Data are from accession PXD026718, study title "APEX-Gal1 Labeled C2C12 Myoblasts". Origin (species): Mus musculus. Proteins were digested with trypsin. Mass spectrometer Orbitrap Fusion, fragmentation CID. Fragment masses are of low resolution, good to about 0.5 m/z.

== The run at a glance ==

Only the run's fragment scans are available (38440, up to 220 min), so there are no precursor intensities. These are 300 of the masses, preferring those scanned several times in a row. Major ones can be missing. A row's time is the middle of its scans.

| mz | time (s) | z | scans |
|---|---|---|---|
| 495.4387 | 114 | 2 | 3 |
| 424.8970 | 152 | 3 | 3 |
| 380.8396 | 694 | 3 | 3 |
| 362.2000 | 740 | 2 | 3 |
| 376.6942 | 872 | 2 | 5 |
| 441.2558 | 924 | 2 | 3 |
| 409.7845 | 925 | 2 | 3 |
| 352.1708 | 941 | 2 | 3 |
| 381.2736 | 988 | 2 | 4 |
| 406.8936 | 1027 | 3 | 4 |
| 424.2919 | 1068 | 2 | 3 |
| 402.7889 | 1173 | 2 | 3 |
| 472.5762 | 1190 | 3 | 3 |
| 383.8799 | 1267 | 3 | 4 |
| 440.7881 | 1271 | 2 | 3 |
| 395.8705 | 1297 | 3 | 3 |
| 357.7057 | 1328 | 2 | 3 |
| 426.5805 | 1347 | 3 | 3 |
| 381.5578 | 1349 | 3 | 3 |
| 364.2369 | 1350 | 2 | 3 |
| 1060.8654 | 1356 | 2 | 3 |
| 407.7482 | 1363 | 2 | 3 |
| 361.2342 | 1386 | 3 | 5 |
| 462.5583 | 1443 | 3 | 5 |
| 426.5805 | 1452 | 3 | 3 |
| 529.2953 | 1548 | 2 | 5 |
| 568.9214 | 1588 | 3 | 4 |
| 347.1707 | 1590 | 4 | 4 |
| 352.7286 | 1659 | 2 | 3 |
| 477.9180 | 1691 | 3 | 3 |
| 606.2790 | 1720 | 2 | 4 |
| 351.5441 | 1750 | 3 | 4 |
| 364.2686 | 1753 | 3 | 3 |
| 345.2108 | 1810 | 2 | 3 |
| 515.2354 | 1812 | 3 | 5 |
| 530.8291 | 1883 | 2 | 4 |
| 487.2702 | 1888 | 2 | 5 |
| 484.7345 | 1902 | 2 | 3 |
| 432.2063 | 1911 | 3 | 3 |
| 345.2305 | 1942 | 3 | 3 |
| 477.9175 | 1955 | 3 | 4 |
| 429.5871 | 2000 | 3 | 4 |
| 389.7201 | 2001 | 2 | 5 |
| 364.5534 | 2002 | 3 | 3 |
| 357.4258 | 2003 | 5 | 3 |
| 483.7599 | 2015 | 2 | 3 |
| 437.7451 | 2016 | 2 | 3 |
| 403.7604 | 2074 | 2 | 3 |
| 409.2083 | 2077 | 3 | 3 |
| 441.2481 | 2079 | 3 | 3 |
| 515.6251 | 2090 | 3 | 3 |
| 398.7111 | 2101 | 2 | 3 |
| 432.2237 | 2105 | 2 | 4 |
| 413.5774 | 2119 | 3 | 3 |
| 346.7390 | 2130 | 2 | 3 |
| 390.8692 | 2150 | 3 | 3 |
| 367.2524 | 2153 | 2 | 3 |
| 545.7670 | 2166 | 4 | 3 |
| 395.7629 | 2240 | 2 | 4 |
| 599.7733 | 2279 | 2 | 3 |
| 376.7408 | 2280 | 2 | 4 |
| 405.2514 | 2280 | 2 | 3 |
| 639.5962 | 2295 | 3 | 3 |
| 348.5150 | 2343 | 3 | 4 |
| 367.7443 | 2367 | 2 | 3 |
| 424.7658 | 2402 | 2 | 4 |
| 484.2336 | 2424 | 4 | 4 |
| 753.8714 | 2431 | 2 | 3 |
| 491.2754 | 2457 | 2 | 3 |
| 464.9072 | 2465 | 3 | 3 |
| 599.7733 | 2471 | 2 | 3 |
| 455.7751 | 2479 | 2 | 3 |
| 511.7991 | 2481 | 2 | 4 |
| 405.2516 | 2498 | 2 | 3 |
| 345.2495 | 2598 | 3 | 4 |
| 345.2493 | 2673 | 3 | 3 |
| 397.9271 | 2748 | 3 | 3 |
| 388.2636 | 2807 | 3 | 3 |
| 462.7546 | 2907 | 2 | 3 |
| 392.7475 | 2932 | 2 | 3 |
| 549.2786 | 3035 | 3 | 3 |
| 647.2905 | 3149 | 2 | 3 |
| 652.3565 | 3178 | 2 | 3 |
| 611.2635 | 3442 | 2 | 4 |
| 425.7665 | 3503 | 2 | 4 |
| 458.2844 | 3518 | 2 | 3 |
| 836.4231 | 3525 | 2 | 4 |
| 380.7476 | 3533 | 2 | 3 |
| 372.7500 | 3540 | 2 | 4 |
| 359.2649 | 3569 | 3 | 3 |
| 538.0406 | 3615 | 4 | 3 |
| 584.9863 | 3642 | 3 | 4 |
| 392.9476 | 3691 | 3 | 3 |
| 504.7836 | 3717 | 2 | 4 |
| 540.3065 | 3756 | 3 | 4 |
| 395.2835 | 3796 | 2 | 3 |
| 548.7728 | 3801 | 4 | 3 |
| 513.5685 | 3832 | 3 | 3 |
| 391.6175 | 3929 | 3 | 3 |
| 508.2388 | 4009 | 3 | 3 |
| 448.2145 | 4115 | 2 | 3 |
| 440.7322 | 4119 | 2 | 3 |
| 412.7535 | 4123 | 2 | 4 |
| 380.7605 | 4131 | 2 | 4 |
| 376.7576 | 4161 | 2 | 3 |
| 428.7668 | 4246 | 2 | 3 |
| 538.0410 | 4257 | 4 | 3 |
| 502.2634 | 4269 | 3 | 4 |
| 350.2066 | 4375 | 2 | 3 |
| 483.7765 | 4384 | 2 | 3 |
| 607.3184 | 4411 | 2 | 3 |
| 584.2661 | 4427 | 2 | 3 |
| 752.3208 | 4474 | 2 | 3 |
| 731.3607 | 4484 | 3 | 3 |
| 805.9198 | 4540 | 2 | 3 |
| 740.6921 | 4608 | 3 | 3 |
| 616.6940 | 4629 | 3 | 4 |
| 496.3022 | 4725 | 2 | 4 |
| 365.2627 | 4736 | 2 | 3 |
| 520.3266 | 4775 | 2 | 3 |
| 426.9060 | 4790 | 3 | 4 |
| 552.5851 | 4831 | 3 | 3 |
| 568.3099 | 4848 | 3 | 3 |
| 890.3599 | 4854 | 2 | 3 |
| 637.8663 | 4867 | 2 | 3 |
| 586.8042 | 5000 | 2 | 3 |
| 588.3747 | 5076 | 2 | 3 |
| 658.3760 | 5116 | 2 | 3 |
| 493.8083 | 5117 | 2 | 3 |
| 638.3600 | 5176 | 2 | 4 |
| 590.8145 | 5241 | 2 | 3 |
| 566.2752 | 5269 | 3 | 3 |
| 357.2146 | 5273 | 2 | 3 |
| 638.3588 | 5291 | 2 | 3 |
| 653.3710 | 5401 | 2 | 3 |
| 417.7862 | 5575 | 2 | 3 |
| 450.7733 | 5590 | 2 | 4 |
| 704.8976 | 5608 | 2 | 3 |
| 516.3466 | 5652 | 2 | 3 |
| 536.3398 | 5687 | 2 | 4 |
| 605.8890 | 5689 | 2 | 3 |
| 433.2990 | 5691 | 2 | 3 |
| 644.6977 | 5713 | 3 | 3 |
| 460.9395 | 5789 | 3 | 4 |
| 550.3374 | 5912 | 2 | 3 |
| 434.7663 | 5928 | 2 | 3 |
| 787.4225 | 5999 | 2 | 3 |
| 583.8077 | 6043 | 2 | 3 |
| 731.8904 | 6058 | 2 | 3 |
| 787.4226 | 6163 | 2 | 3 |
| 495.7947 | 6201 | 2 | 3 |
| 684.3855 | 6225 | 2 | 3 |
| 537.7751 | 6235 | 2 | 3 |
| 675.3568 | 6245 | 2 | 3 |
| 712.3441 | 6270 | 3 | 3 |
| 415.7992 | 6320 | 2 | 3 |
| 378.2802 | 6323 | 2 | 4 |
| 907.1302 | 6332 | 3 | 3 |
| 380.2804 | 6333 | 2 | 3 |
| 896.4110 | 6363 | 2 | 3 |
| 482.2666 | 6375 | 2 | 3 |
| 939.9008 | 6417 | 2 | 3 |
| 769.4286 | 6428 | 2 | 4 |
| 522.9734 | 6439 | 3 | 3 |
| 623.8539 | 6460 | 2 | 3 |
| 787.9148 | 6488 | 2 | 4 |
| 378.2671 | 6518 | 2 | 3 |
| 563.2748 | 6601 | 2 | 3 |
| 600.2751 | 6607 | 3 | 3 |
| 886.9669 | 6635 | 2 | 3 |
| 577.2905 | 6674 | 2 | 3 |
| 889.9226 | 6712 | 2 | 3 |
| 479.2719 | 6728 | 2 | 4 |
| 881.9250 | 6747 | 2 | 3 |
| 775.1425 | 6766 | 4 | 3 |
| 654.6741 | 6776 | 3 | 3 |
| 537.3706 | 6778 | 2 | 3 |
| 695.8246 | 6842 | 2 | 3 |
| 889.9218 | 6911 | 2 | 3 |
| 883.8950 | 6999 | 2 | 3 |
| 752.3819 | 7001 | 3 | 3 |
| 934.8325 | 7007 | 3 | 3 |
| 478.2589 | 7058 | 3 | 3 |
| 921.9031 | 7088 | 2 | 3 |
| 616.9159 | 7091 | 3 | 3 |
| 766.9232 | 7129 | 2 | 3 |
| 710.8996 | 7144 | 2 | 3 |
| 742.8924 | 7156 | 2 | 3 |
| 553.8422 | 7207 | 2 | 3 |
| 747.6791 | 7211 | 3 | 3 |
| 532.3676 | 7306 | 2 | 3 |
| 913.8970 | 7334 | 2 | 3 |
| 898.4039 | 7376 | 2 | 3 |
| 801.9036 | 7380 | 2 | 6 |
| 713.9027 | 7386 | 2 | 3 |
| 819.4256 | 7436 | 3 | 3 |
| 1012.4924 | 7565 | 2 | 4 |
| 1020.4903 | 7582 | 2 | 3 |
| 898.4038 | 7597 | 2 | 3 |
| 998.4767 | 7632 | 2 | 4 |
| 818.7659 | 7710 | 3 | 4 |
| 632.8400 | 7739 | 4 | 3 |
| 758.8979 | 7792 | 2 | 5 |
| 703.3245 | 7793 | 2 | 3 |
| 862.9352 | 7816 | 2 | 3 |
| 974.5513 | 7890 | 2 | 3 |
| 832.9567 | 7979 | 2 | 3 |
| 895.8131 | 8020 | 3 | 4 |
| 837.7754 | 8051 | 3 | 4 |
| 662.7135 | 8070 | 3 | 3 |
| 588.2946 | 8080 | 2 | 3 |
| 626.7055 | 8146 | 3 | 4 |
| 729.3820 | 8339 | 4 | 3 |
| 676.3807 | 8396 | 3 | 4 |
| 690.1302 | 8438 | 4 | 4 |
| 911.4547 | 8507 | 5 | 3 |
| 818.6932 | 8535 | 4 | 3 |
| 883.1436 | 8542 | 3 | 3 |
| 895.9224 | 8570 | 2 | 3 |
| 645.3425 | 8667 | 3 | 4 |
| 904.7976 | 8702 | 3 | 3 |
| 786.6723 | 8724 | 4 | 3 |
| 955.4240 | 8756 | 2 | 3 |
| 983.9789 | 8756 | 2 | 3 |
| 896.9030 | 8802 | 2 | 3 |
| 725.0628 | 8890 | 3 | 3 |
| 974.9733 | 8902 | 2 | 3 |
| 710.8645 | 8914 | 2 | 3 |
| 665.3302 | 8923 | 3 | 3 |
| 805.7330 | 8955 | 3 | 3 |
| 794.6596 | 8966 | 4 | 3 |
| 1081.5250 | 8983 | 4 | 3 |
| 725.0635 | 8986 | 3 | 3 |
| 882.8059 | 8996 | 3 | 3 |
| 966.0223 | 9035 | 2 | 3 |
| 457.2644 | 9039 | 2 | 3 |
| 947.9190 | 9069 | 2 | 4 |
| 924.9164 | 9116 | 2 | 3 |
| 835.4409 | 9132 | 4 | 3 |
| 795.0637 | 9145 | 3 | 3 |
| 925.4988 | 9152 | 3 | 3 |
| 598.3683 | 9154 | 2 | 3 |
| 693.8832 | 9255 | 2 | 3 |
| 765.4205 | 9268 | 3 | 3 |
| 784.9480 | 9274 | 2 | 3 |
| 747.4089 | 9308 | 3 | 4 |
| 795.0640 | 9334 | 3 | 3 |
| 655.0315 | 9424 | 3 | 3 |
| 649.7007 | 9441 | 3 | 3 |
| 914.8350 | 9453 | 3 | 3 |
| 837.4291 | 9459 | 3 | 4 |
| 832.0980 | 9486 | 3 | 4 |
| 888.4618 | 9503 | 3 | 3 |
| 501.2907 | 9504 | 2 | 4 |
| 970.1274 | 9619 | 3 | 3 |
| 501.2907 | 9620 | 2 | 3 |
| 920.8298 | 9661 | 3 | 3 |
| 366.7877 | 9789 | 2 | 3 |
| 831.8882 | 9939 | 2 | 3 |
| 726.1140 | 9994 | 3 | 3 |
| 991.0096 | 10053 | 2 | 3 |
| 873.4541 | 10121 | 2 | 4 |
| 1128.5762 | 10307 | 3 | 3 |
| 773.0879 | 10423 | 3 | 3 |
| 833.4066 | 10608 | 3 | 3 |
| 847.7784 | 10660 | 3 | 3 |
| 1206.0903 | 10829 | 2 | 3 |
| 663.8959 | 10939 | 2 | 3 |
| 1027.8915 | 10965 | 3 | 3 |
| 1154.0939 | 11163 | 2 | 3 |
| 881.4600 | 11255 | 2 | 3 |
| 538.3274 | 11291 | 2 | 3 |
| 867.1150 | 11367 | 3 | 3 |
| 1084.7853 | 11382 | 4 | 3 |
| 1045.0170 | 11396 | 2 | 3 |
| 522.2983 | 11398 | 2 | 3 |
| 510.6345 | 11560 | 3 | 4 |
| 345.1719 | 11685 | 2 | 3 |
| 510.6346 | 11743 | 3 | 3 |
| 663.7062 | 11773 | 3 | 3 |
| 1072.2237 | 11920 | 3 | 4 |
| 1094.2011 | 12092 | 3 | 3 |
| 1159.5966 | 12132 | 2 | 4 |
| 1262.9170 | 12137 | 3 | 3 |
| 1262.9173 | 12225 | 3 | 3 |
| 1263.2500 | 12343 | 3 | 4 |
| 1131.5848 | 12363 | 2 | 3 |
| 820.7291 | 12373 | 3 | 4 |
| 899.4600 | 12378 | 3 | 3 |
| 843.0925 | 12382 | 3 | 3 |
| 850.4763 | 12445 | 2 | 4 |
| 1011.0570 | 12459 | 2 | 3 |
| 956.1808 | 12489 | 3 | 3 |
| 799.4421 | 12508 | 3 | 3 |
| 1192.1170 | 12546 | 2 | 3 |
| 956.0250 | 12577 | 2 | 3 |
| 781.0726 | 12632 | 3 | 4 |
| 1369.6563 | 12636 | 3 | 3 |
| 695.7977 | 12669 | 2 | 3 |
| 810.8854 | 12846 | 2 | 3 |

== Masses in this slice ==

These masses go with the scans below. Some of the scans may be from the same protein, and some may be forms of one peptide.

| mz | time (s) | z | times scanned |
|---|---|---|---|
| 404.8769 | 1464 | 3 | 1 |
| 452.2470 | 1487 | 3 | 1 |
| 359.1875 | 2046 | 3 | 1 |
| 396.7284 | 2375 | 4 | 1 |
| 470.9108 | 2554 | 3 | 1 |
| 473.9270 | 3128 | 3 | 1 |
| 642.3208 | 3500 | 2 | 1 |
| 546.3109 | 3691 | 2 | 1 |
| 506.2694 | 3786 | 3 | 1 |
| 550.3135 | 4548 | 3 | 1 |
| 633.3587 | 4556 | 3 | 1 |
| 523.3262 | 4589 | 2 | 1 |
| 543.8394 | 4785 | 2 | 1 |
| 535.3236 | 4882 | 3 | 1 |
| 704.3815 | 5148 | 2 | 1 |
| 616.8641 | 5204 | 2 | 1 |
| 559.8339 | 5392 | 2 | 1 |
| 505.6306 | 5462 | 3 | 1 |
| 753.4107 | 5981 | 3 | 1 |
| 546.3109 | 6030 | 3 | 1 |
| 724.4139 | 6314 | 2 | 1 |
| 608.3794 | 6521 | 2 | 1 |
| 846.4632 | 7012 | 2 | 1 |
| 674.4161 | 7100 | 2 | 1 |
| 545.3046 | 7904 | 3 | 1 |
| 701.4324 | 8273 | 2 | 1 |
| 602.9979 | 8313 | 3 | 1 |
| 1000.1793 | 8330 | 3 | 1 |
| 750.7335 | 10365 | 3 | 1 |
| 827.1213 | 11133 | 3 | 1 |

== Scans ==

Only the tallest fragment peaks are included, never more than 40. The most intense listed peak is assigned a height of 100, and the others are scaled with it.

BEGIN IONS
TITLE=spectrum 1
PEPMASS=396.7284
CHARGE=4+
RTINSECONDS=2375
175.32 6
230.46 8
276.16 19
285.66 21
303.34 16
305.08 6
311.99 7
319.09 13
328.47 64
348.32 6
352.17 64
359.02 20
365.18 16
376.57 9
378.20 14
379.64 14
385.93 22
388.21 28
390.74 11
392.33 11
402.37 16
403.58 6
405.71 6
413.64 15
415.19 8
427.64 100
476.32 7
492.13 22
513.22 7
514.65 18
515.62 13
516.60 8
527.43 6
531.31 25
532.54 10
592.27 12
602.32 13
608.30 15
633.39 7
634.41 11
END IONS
Best match: [TMT6plex]-EK[TMT6plex]HEAEVQR 0.99
Ion assignments:
y1: 175.32
y2: 303.34
b4(3+): 328.47
b5(3+): 352.17
b2(2+) or b1: 359.02
p-H2O(4+): 392.33
y3: 402.37
b3(2+): 427.64
b4(2+): 492.13
b5(2+): 527.43
y4: 531.31
b6(2+): 592.27
y5: 602.32

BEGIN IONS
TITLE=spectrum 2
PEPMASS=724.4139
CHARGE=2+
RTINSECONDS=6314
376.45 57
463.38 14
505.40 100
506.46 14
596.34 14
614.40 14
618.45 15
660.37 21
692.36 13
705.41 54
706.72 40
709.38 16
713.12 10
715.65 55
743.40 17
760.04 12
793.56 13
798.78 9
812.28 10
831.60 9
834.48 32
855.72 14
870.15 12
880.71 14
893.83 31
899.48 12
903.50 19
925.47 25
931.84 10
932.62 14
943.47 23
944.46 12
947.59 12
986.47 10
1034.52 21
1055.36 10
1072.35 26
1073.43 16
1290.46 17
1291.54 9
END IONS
Best match: VSQVSLESLEK[TMT6plex] 0.99
Ion assignments:
y1: 376.45
y2: 505.40
y2 13C: 506.46
b6-H2O: 596.34
b6: 614.40
y3: 618.45
y4: 705.41
p-H2O(2+): 715.65
b7: 743.40
y5: 834.48
b9-H2O: 925.47
b9: 943.47
b9 13C: 944.46
y6: 947.59
y7: 1034.52

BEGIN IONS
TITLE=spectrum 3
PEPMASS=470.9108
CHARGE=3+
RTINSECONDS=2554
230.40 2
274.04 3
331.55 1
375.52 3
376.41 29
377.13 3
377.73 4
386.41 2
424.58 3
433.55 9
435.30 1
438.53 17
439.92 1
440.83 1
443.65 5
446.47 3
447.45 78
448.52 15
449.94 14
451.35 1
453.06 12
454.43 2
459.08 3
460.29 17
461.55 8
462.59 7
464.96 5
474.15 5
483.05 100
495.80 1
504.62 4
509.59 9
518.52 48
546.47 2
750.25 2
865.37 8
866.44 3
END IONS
Best match: GAHPSGGADDVAK[TMT6plex] 0.99
Ion assignments:
y1: 376.41
b10(2+): 433.55
y2: 447.45
y2 13C: 448.52
y7(2+): 453.06
b11(2+): 483.05
b12-H2O(2+): 509.59
b12(2+): 518.52
b10: 865.37
b10 13C: 866.44

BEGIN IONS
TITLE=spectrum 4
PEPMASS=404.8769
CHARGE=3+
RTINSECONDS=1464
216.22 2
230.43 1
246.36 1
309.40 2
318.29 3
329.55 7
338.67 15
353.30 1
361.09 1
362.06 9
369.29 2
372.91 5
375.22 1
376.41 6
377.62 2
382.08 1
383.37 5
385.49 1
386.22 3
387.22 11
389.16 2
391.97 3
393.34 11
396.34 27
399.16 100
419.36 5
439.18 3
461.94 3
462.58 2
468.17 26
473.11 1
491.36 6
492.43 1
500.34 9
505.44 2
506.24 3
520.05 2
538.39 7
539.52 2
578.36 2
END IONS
Best match: GGHGAASPSDK[TMT6plex] 0.95
Ion assignments:
b8(2+): 318.29
y4(2+): 338.67
b9(2+): 362.06
y1: 376.41
p-H2O(3+): 399.16
b10(2+): 419.36
y2: 491.36
y2 13C: 492.43
b7: 538.39
b7 13C: 539.52

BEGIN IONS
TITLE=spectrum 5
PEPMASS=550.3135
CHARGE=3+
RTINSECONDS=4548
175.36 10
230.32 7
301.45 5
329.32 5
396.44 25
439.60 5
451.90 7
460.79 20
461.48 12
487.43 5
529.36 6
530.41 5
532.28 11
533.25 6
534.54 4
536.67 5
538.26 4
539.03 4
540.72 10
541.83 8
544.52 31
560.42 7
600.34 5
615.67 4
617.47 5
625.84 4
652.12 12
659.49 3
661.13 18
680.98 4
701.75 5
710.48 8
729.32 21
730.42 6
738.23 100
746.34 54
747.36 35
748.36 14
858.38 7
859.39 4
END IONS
Best match: [TMT6plex]-VASLEESK[TMT6plex]GDR 0.99
Ion assignments:
y5(2+): 396.44
y6(2+): 460.79
b3: 487.43
p-H2O(3+): 544.52
b4: 600.34
y10(2+): 661.13
b5: 729.32
b5 13C: 730.42
b10(2+): 738.23
b6: 858.38
b6 13C: 859.39

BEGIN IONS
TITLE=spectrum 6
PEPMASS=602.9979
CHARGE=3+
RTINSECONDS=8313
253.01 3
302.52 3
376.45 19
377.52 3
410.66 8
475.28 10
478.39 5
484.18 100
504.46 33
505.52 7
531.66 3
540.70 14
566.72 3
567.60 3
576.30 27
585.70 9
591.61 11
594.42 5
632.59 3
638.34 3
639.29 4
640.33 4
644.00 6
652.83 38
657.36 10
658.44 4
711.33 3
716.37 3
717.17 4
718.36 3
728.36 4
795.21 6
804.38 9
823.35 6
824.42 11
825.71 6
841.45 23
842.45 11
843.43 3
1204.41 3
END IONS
Best match: SINDNIAIFTDVQK[TMT6plex] 0.99
Ion assignments:
y1: 376.45
y1 13C: 377.52
y5(2+): 410.66
y6(2+): 484.18
y2: 504.46
y2 13C: 505.52
y7(2+): 540.70
y8(2+): 576.30
y9(2+): 632.59
b6-H2O: 639.29
b6-NH3: 640.33
b6: 657.36
b6 13C: 658.44
b7-NH3: 711.33
b13(2+): 716.37
b7: 728.36
y12(2+): 804.38
b8-NH3: 824.42
b8: 841.45
b8 13C: 842.45

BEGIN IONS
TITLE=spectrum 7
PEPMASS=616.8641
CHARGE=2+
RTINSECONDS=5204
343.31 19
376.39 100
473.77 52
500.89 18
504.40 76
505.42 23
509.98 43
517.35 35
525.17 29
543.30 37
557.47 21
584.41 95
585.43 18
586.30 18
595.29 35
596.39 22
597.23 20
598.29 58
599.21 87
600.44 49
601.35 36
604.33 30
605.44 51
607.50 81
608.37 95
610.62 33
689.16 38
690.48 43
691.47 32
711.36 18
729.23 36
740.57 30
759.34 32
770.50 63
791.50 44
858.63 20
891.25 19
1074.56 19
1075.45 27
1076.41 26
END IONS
Best match: ITQVTWQK[TMT6plex] 0.99
Ion assignments:
b3: 343.31
y1: 376.39
y6-H2O(2+): 500.89
y2: 504.40
y2 13C: 505.42
y6(2+): 509.98
b5: 543.30
y3: 690.48
b6-H2O: 711.36
y4: 791.50

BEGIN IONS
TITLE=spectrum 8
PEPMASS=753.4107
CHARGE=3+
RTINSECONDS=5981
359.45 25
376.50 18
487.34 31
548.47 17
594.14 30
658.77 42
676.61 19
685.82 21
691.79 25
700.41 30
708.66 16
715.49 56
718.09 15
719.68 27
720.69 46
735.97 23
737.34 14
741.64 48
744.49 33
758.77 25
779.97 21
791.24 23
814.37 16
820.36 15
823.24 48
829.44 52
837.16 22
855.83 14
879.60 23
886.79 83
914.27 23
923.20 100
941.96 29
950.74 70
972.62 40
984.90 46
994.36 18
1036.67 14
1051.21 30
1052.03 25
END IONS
Best match: VSQVSLESLEK[TMT6plex]ENVQSPR 0.99
Ion assignments:
y3: 359.45
y4: 487.34
y8(2+): 594.14
y9(2+): 658.77
y16(3+): 691.79
y6: 700.41
y17(3+): 720.69
y11(2+): 758.77
b12(2+): 779.97
y12(2+): 823.24
y7: 829.44
b13(2+): 837.16
y13(2+): 879.60
b14(2+): 886.79
y14-H2O(2+): 914.27
y14(2+): 923.20
b15(2+): 950.74
y15(2+): 972.62
b16(2+): 994.36
y16(2+): 1036.67

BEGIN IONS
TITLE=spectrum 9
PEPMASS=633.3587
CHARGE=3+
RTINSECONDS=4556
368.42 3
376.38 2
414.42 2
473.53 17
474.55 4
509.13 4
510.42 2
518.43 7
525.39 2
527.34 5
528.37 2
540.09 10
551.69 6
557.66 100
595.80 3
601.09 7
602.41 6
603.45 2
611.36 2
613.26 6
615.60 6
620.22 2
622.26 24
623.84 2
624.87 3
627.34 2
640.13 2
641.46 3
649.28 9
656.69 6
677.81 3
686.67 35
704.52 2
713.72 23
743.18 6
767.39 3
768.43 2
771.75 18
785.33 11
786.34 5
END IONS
Best match: IDQGLEEPGK[TMT6plex]EPK[TMT6plex] 0.99
Ion assignments:
b4: 414.42
y2: 473.53
y2 13C: 474.55
b5: 527.34
b5 13C: 528.37
y6(2+) or y11(3+): 557.66
y3: 602.41
y3 13C: 603.45
y7(2+): 622.26
b10(2+): 649.28
y8(2+): 686.67
b11(2+): 713.72
y9(2+): 743.18
y10(2+): 771.75
b7: 785.33
b7 13C: 786.34

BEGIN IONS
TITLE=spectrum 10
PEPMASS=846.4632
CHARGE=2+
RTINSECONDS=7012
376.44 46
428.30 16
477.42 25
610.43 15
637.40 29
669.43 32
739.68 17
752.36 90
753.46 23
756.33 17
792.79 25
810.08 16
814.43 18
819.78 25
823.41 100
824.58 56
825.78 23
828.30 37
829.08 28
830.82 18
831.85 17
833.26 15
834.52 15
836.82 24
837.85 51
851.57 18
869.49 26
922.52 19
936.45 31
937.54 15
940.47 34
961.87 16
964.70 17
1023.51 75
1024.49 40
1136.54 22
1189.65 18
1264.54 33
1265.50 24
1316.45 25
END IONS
Best match: SQLVQLSLADC[Carbamidomethyl]TK[TMT6plex] 0.99
Ion assignments:
y1: 376.44
b4: 428.30
y2: 477.42
y3: 637.40
b6: 669.43
y4: 752.36
y4 13C: 753.46
b7: 756.33
y5: 823.41
y5 13C: 824.58
p-H2O(2+): 837.85
b8-H2O: 851.57
b8: 869.49
b9-H2O: 922.52
y6: 936.45
y6 13C: 937.54
b9: 940.47
y7: 1023.51
y7 13C: 1024.49
y8: 1136.54
y9: 1264.54
y9 13C: 1265.50
b12: 1316.45

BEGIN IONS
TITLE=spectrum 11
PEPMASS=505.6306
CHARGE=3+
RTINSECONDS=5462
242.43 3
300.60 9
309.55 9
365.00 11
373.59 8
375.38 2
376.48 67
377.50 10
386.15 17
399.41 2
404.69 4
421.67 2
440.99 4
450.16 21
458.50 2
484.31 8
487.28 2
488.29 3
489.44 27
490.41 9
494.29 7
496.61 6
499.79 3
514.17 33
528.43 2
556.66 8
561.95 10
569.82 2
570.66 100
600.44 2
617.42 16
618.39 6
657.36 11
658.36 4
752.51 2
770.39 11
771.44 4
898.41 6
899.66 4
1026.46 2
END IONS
Best match: RLEEELQQLK[TMT6plex] 0.99
Ion assignments:
y3(2+): 309.55
y1: 376.48
y1 13C: 377.50
b6(2+): 386.15
b7(2+): 450.16
y2: 489.44
y2 13C: 490.41
y6(2+): 494.29
p-H2O(3+): 499.79
b8(2+): 514.17
b9(2+): 570.66
y3: 617.42
y3 13C: 618.39
b5: 657.36
b5 13C: 658.36
b6: 770.39
b6 13C: 771.44
b7: 898.41
b8: 1026.46

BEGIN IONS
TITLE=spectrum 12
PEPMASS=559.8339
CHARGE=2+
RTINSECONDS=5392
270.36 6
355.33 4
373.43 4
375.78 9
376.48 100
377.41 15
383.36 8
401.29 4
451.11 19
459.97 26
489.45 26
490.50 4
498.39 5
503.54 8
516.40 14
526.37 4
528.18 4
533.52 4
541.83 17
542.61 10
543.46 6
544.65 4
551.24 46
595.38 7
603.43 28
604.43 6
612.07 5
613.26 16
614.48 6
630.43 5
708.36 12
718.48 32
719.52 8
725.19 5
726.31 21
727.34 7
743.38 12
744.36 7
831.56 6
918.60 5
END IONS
Best match: LSSLDNLK[TMT6plex] 0.99
Ion assignments:
b3-H2O: 270.36
y1: 376.48
y1 13C: 377.41
b4-H2O: 383.36
b4: 401.29
y6-H2O(2+): 451.11
y6(2+): 459.97
y2: 489.45
y2 13C: 490.50
b5-H2O: 498.39
y7(2+): 503.54
b5: 516.40
p-H2O(2+): 551.24
y3: 603.43
y3 13C: 604.43
b6-NH3: 613.26
b6: 630.43
y4: 718.48
y4 13C: 719.52
b7-NH3: 726.31
b7-NH3 13C: 727.34
b7: 743.38
b7 13C: 744.36
y5: 831.56
y6: 918.60

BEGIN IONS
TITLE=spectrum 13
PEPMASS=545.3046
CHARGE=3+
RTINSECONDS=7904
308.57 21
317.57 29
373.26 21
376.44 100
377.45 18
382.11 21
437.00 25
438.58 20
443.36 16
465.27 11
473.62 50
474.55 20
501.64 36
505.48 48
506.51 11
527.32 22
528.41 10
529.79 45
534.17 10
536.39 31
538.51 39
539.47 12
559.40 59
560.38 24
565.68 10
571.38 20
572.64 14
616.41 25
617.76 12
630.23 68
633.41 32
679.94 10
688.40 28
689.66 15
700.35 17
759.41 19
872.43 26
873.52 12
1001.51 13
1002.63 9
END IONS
Best match: FQLAVEALEQEK[TMT6plex] 0.99
Ion assignments:
y1: 376.44
y1 13C: 377.45
b8(2+): 437.00
b4-NH3: 443.36
y6(2+): 473.62
b9(2+): 501.64
y2: 505.48
y2 13C: 506.51
y7(2+): 538.51
b5: 559.40
b5 13C: 560.38
y3-NH3: 616.41
b11(2+): 630.23
y3: 633.41
y10(2+): 679.94
b6: 688.40
b7: 759.41
b8: 872.43
b8 13C: 873.52
b9: 1001.51
b9 13C: 1002.63

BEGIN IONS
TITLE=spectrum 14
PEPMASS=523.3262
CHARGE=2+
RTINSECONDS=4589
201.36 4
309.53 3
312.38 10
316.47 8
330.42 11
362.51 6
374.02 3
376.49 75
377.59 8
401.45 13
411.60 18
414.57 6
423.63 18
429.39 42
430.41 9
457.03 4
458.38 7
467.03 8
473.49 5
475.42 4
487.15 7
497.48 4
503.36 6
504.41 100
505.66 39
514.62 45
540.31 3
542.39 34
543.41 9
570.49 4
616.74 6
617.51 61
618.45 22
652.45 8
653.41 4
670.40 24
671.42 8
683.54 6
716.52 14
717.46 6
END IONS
Best match: ISEVLQK[TMT6plex] 0.99
Ion assignments:
b3-H2O: 312.38
b3: 330.42
y1: 376.49
y1 13C: 377.59
y5(2+): 423.63
b4: 429.39
b4 13C: 430.41
y6(2+): 467.03
y2: 504.41
p-H2O(2+): 514.62
b5: 542.39
b5 13C: 543.41
y3: 617.51
y3 13C: 618.45
b6-H2O: 652.45
b6: 670.40
b6 13C: 671.42
y4: 716.52
y4 13C: 717.46

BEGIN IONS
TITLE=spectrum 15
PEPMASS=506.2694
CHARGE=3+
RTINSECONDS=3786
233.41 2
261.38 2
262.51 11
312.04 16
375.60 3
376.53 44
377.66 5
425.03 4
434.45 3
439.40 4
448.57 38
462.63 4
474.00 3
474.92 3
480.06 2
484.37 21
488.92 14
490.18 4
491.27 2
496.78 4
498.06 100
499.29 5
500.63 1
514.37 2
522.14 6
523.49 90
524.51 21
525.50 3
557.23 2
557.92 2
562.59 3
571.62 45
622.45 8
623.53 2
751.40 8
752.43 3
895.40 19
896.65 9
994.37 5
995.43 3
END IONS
Best match: VGAHGSEEGAVFK[TMT6plex] 0.45
Ion assignments:
y2(2+): 262.51
y3(2+): 312.04
y1: 376.53
y1 13C: 377.66
b10-H2O(2+): 439.40
b10(2+): 448.57
b11-H2O(2+): 488.92
b11(2+): 498.06
y2: 523.49
y2 13C: 524.51
b12(2+): 571.62
y3: 622.45
y3 13C: 623.53
b10: 895.40
b11: 994.37
b11 13C: 995.43

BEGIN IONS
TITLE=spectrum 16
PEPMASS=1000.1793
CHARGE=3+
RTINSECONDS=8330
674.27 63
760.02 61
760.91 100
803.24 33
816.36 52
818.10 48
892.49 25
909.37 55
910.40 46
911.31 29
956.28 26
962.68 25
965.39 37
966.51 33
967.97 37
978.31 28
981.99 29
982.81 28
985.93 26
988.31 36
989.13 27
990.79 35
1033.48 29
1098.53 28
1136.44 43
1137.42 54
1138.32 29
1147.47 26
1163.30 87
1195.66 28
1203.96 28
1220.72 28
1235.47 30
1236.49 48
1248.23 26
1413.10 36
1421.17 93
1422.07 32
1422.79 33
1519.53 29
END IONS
Best match: [TMT6plex]-SLEDESQETFGSLEK[TMT6plex]ENLESLR 0.90
Ion assignments:
b4: 674.27
b13-H2O(2+): 818.10
y15-H2O(2+): 981.99
y15(2+): 990.79
y17(2+): 1098.53
b8: 1147.47
y18(2+): 1163.30
y19(2+): 1220.72
b18(2+): 1248.23
b21(2+): 1413.10

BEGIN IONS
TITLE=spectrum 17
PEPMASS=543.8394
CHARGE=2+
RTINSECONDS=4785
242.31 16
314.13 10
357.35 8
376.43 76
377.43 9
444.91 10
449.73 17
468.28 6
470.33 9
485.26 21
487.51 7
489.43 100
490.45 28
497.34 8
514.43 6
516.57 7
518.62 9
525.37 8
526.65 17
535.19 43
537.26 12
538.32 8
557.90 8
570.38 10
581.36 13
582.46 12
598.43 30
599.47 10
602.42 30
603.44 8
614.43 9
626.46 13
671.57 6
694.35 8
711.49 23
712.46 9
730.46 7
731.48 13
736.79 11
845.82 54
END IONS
Best match: LQNEILK[TMT6plex] 0.99
Ion assignments:
b2: 242.31
y1: 376.43
y1 13C: 377.43
b4-NH3: 468.28
b4: 485.26
y6(2+): 487.51
y2: 489.43
y2 13C: 490.45
p-H2O(2+): 535.19
b5-NH3: 581.36
b5: 598.43
b5 13C: 599.47
y3: 602.42
y3 13C: 603.44
b6-NH3: 694.35
b6: 711.49
b6 13C: 712.46
y4: 731.48
y5: 845.82

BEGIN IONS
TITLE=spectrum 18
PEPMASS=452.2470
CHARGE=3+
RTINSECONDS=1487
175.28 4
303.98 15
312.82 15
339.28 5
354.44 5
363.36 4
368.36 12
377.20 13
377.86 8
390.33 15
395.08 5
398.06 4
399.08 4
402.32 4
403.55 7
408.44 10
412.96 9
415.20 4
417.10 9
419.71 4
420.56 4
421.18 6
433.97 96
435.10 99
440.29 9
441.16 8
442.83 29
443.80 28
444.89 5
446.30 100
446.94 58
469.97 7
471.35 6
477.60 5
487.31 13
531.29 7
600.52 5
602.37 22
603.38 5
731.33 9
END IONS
Compared with scan 1, the neutral mass is about 229.17 Da lighter. Shared peaks include scan 1's y1, y3, y4 and y5. Moved by the same mass, divided by the ion's charge: that scan's b4(2+) to 377.20, b5(2+) to 412.96.
Best match: EK[TMT6plex]HEAEVQR 0.99
Ion assignments:
y1: 175.28
b4-H2O(2+): 368.36
b4(2+): 377.20
y3: 402.32
b5(2+): 412.96
y7(2+): 435.10
p-H2O(3+): 446.30
b2: 487.31
y4: 531.29
y5: 602.37
y5 13C: 603.38
y6: 731.33

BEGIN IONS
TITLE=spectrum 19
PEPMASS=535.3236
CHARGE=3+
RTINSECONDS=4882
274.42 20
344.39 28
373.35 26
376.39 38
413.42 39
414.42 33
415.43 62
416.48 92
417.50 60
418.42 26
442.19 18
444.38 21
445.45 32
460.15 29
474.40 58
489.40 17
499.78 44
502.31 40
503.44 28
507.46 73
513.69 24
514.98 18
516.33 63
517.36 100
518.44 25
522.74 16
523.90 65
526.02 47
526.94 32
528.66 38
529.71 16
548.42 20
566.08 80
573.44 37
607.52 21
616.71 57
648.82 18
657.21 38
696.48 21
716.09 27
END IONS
Best match: K[TMT6plex]TVSSGELVTVVR 0.60
Ion assignments:
y2: 274.42
y3: 373.35
b2-NH3: 442.19
b7(2+): 460.15
y4: 474.40
y10-H2O(2+): 514.98
b8(2+): 516.33
y10(2+): 523.90
b9(2+): 566.08
y5 or y11(2+): 573.44
b10-H2O(2+): 607.52
b10(2+): 616.71

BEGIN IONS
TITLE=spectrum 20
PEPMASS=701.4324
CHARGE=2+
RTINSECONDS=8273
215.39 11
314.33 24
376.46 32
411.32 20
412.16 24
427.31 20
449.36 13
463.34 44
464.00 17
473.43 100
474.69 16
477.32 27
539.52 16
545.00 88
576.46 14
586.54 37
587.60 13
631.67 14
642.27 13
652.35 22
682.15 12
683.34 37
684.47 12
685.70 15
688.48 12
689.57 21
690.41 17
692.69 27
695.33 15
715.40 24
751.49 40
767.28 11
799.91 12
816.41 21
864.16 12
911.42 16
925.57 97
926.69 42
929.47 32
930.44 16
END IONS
Best match: TLVYPLELPK[TMT6plex] 0.99
Ion assignments:
b2: 215.39
b3: 314.33
y1: 376.46
a4: 449.36
y6(2+): 463.34
y2: 473.43
b4: 477.32
y7(2+): 545.00
y3: 586.54
y3 13C: 587.60
p-H2O(2+): 692.69
y4: 715.40
b7: 816.41
b8-H2O: 911.42
y6: 925.57
y6 13C: 926.69
b8: 929.47
b8 13C: 930.44

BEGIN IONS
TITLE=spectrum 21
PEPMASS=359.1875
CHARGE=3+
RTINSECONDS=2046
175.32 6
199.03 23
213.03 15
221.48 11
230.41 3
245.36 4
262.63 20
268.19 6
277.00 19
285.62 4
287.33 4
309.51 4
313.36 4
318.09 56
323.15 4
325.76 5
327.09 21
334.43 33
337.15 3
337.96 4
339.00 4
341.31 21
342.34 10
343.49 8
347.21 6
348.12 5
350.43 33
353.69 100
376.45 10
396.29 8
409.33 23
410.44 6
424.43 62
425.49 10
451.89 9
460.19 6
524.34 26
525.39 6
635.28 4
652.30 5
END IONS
Best match: [TMT6plex]-GHQDFSR 0.98
Ion assignments:
y1: 175.32
b2(2+): 213.03
y4(2+): 262.63
b3(2+): 277.00
b1: 287.33
y5(2+): 327.09
b4(2+): 334.43
y3: 409.33
y3 13C: 410.44
b2: 424.43
b2 13C: 425.49
y4: 524.34
y4 13C: 525.39

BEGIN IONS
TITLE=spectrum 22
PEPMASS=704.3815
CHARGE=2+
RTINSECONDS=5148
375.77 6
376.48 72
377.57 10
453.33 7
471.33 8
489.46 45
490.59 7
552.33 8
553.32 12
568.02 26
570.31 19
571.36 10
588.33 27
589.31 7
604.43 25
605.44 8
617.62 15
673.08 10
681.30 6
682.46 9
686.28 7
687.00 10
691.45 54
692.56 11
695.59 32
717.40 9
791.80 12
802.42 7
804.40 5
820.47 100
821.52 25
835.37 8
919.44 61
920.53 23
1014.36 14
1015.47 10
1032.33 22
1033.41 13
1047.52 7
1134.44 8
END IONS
Best match: SSVSQVESDLK[TMT6plex] 0.99
Ion assignments:
y1: 376.48
y1 13C: 377.57
b5-H2O or y2-H2O: 471.33
y2: 489.46
y2 13C: 490.59
y8(2+): 568.02
b6-H2O: 570.31
b6: 588.33
b6 13C: 589.31
y3: 604.43
y3 13C: 605.44
y9(2+): 617.62
y4: 691.45
y4 13C: 692.56
p-H2O(2+): 695.59
b7: 717.40
y5-H2O: 802.42
b8: 804.40
y5: 820.47
y5 13C: 821.52
b9 or y6: 919.44
y7: 1047.52

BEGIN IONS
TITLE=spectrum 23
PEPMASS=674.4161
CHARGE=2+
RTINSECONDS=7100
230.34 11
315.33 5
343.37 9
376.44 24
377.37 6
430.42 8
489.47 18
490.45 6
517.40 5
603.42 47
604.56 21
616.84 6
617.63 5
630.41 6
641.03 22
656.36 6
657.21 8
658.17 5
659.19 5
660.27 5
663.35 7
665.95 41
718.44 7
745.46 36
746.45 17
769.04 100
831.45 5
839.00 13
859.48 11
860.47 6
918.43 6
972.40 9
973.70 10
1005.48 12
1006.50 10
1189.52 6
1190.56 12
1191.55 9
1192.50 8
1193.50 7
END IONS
Relative to scan 12, this peptide measures about 229.16 Da heavier. Shared peaks include that scan's y1, y2, y3, y4 and y6. Moved by the same mass: scan 12's b4 to 630.41, b5 to 745.46, b6 to 859.48, b7 to 972.40.
Best match: [TMT6plex]-LSSLDNLK[TMT6plex] 0.99
Ion assignments:
a1: 315.33
b1: 343.37
y1: 376.44
y1 13C: 377.37
b2: 430.42
y2: 489.47
y2 13C: 490.45
b3: 517.40
y3: 603.42
y3 13C: 604.56
b4: 630.41
y4: 718.44
b5: 745.46
b5 13C: 746.45
b6: 859.48
b6 13C: 860.47
y6: 918.43
b7: 972.40
y7: 1005.48
y7 13C: 1006.50

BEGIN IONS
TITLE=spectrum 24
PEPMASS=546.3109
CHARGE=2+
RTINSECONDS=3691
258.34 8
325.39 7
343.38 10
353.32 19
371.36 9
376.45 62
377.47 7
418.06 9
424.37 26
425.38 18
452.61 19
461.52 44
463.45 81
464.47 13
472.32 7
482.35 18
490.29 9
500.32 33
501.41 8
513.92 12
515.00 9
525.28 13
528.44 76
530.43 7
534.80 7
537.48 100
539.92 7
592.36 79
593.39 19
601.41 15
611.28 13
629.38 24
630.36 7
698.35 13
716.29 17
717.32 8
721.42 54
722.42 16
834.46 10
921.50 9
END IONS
Best match: VASLEESK[TMT6plex] 0.99
Ion assignments:
b4-H2O: 353.32
b4: 371.36
y1: 376.45
y1 13C: 377.47
y5(2+): 418.06
y6(2+): 461.52
y2: 463.45
y2 13C: 464.47
a5: 472.32
b5-H2O: 482.35
b5: 500.32
b5 13C: 501.41
p-H2O(2+): 537.48
y3: 592.36
y3 13C: 593.39
b6-H2O: 611.28
b6: 629.38
b6 13C: 630.36
b7-H2O: 698.35
b7: 716.29
b7 13C: 717.32
y4: 721.42
y4 13C: 722.42
y5: 834.46
y6: 921.50

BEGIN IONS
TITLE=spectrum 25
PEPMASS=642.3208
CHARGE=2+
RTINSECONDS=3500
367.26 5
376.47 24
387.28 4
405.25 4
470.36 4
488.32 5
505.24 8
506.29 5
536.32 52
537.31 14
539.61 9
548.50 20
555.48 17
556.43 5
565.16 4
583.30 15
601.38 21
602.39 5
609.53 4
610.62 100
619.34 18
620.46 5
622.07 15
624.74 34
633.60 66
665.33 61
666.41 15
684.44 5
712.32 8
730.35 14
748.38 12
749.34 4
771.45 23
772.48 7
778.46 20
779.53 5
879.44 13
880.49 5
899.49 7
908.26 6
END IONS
Best match: TSSETLEC[Carbamidomethyl]K[TMT6plex] 0.99
Ion assignments:
y1: 376.47
b4-H2O: 387.28
b4: 405.25
b5-H2O: 488.32
y2: 536.32
y2 13C: 537.31
y7(2+): 548.50
b6-H2O: 601.38
b6-H2O 13C: 602.39
b6: 619.34
b6 13C: 620.46
p-H2O(2+): 633.60
y3: 665.33
y3 13C: 666.41
b7-H2O: 730.35
b7: 748.38
b7 13C: 749.34
y4: 778.46
y4 13C: 779.53
y5: 879.44
b8: 908.26

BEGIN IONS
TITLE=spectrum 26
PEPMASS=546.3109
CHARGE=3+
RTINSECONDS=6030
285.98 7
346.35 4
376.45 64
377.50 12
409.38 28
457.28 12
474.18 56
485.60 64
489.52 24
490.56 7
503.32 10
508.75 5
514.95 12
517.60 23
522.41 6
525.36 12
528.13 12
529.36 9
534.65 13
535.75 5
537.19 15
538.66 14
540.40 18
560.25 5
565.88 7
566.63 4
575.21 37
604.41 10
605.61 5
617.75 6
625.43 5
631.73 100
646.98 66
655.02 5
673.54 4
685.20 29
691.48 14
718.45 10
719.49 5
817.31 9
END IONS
Against scan 22, the neutral mass is about 229.16 Da heavier. Recurring here: that scan's y1, y2, y3 and y4.
Best match: [TMT6plex]-SSVSQVESDLK[TMT6plex] 0.99
Ion assignments:
y4(2+): 346.35
y1: 376.45
y1 13C: 377.50
b6(2+): 409.38
b7(2+): 474.18
y2: 489.52
y2 13C: 490.56
b3: 503.32
b8(2+): 517.60
p-H2O(3+): 540.40
b9-H2O(2+): 565.88
b9(2+): 575.21
y3: 604.41
b10(2+): 631.73
y4-H2O: 673.54
y4: 691.48
b5: 718.45
b5 13C: 719.49

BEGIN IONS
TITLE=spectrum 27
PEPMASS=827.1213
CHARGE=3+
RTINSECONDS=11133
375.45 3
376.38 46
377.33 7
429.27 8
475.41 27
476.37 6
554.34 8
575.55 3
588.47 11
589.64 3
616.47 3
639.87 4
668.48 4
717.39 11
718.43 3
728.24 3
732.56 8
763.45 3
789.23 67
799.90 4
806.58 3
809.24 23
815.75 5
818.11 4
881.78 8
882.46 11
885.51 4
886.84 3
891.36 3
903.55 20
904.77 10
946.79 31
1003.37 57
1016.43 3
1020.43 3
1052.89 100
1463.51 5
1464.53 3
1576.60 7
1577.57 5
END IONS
Best match: [TMT6plex]-VSSIFQEEEGQIWELVK[TMT6plex] 0.99
Ion assignments:
y1: 376.38
y1 13C: 377.33
y2: 475.41
y2 13C: 476.37
b8(2+): 575.55
y3: 588.47
y3 13C: 589.64
b4: 616.47
b9(2+): 639.87
b10(2+): 668.48
y4: 717.39
y4 13C: 718.43
b11(2+): 732.56
b5: 763.45
b12(2+): 789.23
b13(2+): 881.78
y5-H2O: 885.51
b6: 891.36
y5: 903.55
b14(2+): 946.79
b15(2+): 1003.37
b7: 1020.43
b16(2+): 1052.89

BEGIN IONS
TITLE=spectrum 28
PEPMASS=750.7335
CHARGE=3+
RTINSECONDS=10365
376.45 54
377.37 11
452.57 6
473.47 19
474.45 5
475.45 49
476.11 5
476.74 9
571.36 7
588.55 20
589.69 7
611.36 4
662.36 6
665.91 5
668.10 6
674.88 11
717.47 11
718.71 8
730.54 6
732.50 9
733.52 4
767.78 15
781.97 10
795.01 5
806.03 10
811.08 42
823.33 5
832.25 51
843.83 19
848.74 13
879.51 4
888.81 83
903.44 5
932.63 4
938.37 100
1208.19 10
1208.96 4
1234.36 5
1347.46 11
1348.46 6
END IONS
Relative to scan 27, this peptide measures about 229.16 Da lighter. The peaks in common include scan 27's y1, y2, y3 and y4. Shifted by that mass, divided by the ion's charge: that scan's b6 to 662.36, b14(2+) to 832.25, b15(2+) to 888.81, b16(2+) to 938.37.
Best match: VSSIFQEEEGQIWELVK[TMT6plex] 0.99
Ion assignments:
y1: 376.45
y1 13C: 377.37
y2: 475.45
y3: 588.55
y3 13C: 589.69
b6: 662.36
y4: 717.47
y10(2+): 730.54
b13(2+): 767.78
y11(2+): 795.01
b14(2+): 832.25
b15-H2O(2+): 879.51
b15(2+): 888.81
y13(2+): 932.63
b16(2+): 938.37

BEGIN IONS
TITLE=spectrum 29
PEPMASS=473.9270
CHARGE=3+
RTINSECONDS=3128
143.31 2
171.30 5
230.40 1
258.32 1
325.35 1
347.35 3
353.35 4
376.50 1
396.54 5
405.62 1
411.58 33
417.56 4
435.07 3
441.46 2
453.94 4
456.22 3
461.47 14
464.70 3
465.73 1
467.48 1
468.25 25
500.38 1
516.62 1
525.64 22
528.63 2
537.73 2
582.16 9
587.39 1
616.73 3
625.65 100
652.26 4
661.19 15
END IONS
Best match: VASLEESK[TMT6plex]GDR 0.99
Ion assignments:
b2: 171.30
y3: 347.35
y5(2+): 396.54
y9-H2O(3+) or y9-NH3(3+): 411.58
p-H2O(3+): 468.25
y7(2+): 525.64
y8(2+): 582.16
y9(2+): 625.65
y10(2+): 661.19

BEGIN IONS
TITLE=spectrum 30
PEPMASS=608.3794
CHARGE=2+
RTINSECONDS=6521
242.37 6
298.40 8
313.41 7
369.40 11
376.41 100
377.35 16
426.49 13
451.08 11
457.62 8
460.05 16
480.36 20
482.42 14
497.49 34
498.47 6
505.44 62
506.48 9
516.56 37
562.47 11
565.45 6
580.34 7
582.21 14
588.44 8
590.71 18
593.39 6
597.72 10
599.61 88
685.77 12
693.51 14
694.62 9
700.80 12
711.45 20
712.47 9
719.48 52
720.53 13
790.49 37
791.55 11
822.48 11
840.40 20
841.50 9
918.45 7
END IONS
Best match: LALQALTEK[TMT6plex] 0.99
Ion assignments:
b3: 298.40
y1: 376.41
y1 13C: 377.35
b4: 426.49
y6(2+): 460.05
b5-NH3: 480.36
b5: 497.49
b5 13C: 498.47
y2: 505.44
y2 13C: 506.48
y7(2+): 516.56
y3-H2O: 588.44
b6-NH3: 593.39
p-H2O(2+): 599.61
b7-H2O: 693.51
b7: 711.45
b7 13C: 712.47
y4: 719.48
y4 13C: 720.53
y5: 790.49
y5 13C: 791.55
b8-H2O: 822.48
b8: 840.40
b8 13C: 841.50
y6: 918.45

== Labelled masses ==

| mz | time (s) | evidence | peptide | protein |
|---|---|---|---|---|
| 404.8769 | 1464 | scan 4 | GGHGAASPSDK[TMT6plex] | Ckap4 |
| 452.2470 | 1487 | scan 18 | EK[TMT6plex]HEAEVQR | Nes |
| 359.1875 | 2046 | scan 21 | [TMT6plex]-GHQDFSR | Ckap4 |
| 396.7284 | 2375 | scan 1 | [TMT6plex]-EK[TMT6plex]HEAEVQR | Nes |
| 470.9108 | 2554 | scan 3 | GAHPSGGADDVAK[TMT6plex] | Ckap4 |
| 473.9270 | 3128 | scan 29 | VASLEESK[TMT6plex]GDR | Ckap4 |
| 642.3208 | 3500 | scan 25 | TSSETLEC[Carbamidomethyl]K[TMT6plex] | Nes |
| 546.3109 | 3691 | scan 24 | VASLEESK[TMT6plex] | Ckap4 |
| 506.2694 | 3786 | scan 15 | VGAHGSEEGAVFK[TMT6plex] (only a guess) | Ckap4, if the peptide is right |
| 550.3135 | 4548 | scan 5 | [TMT6plex]-VASLEESK[TMT6plex]GDR | Ckap4 |
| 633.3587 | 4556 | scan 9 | IDQGLEEPGK[TMT6plex]EPK[TMT6plex] | Nes |
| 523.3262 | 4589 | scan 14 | ISEVLQK[TMT6plex] | Ckap4 |
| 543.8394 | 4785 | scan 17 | LQNEILK[TMT6plex] | Ckap4 |
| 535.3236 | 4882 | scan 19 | K[TMT6plex]TVSSGELVTVVR (uncertain) | Sema4c, if the peptide is right |
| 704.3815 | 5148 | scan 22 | SSVSQVESDLK[TMT6plex] | Ckap4 |
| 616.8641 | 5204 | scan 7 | ITQVTWQK[TMT6plex] | Nectin1 |
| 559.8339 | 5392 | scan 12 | LSSLDNLK[TMT6plex] | Ckap4 |
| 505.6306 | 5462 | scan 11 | RLEEELQQLK[TMT6plex] | Ckap4 |
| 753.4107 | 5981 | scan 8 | VSQVSLESLEK[TMT6plex]ENVQSPR | Nes |
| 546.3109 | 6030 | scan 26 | [TMT6plex]-SSVSQVESDLK[TMT6plex] | Ckap4 |
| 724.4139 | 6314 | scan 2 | VSQVSLESLEK[TMT6plex] | Nes |
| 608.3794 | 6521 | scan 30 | LALQALTEK[TMT6plex] | Ckap4 |
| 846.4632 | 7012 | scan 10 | SQLVQLSLADC[Carbamidomethyl]TK[TMT6plex] | Sema4c |
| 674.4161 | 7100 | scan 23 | [TMT6plex]-LSSLDNLK[TMT6plex] | Ckap4 |
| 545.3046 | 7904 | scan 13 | FQLAVEALEQEK[TMT6plex] | Nes |
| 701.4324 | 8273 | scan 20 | TLVYPLELPK[TMT6plex] | Sema4c |
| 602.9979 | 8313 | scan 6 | SINDNIAIFTDVQK[TMT6plex] | Ckap4 |
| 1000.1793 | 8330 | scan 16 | [TMT6plex]-SLEDESQETFGSLEK[TMT6plex]ENLESLR | Nes |
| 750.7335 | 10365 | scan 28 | VSSIFQEEEGQIWELVK[TMT6plex] | Nes |
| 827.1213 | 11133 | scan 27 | [TMT6plex]-VSSIFQEEEGQIWELVK[TMT6plex] | Nes |

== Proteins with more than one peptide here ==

- Scans 1, 2, 8, 9, 13, 16, 18, 25, 27 and 28: 8 peptides of Nestin (Nes, Q6P5H2). These scans cover residues 73-81, 261-272, 483-499, 879-896, 1010-1031, 1390-1402 and 1417-1425 of its 1864 residues.
- Scans 3, 4, 5, 6, 11, 12, 14, 17, 21, 22, 23, 24, 26, 29 and 30: 12 peptides of Cytoskeleton-associated protein 4 (Ckap4, Q8BMK4). These scans cover residues 11-34, 119-125, 179-192, 226-239, 252-262, 327-335, 352-361 and 506-524 of its 575 residues. Scan 15 may belong here too.
- Scans 10 and 20: 2 peptides of Semaphorin-4C (Sema4c, Q64151). These scans cover residues 490-502 and 705-714 of its 834 residues. Scan 19 may belong here too.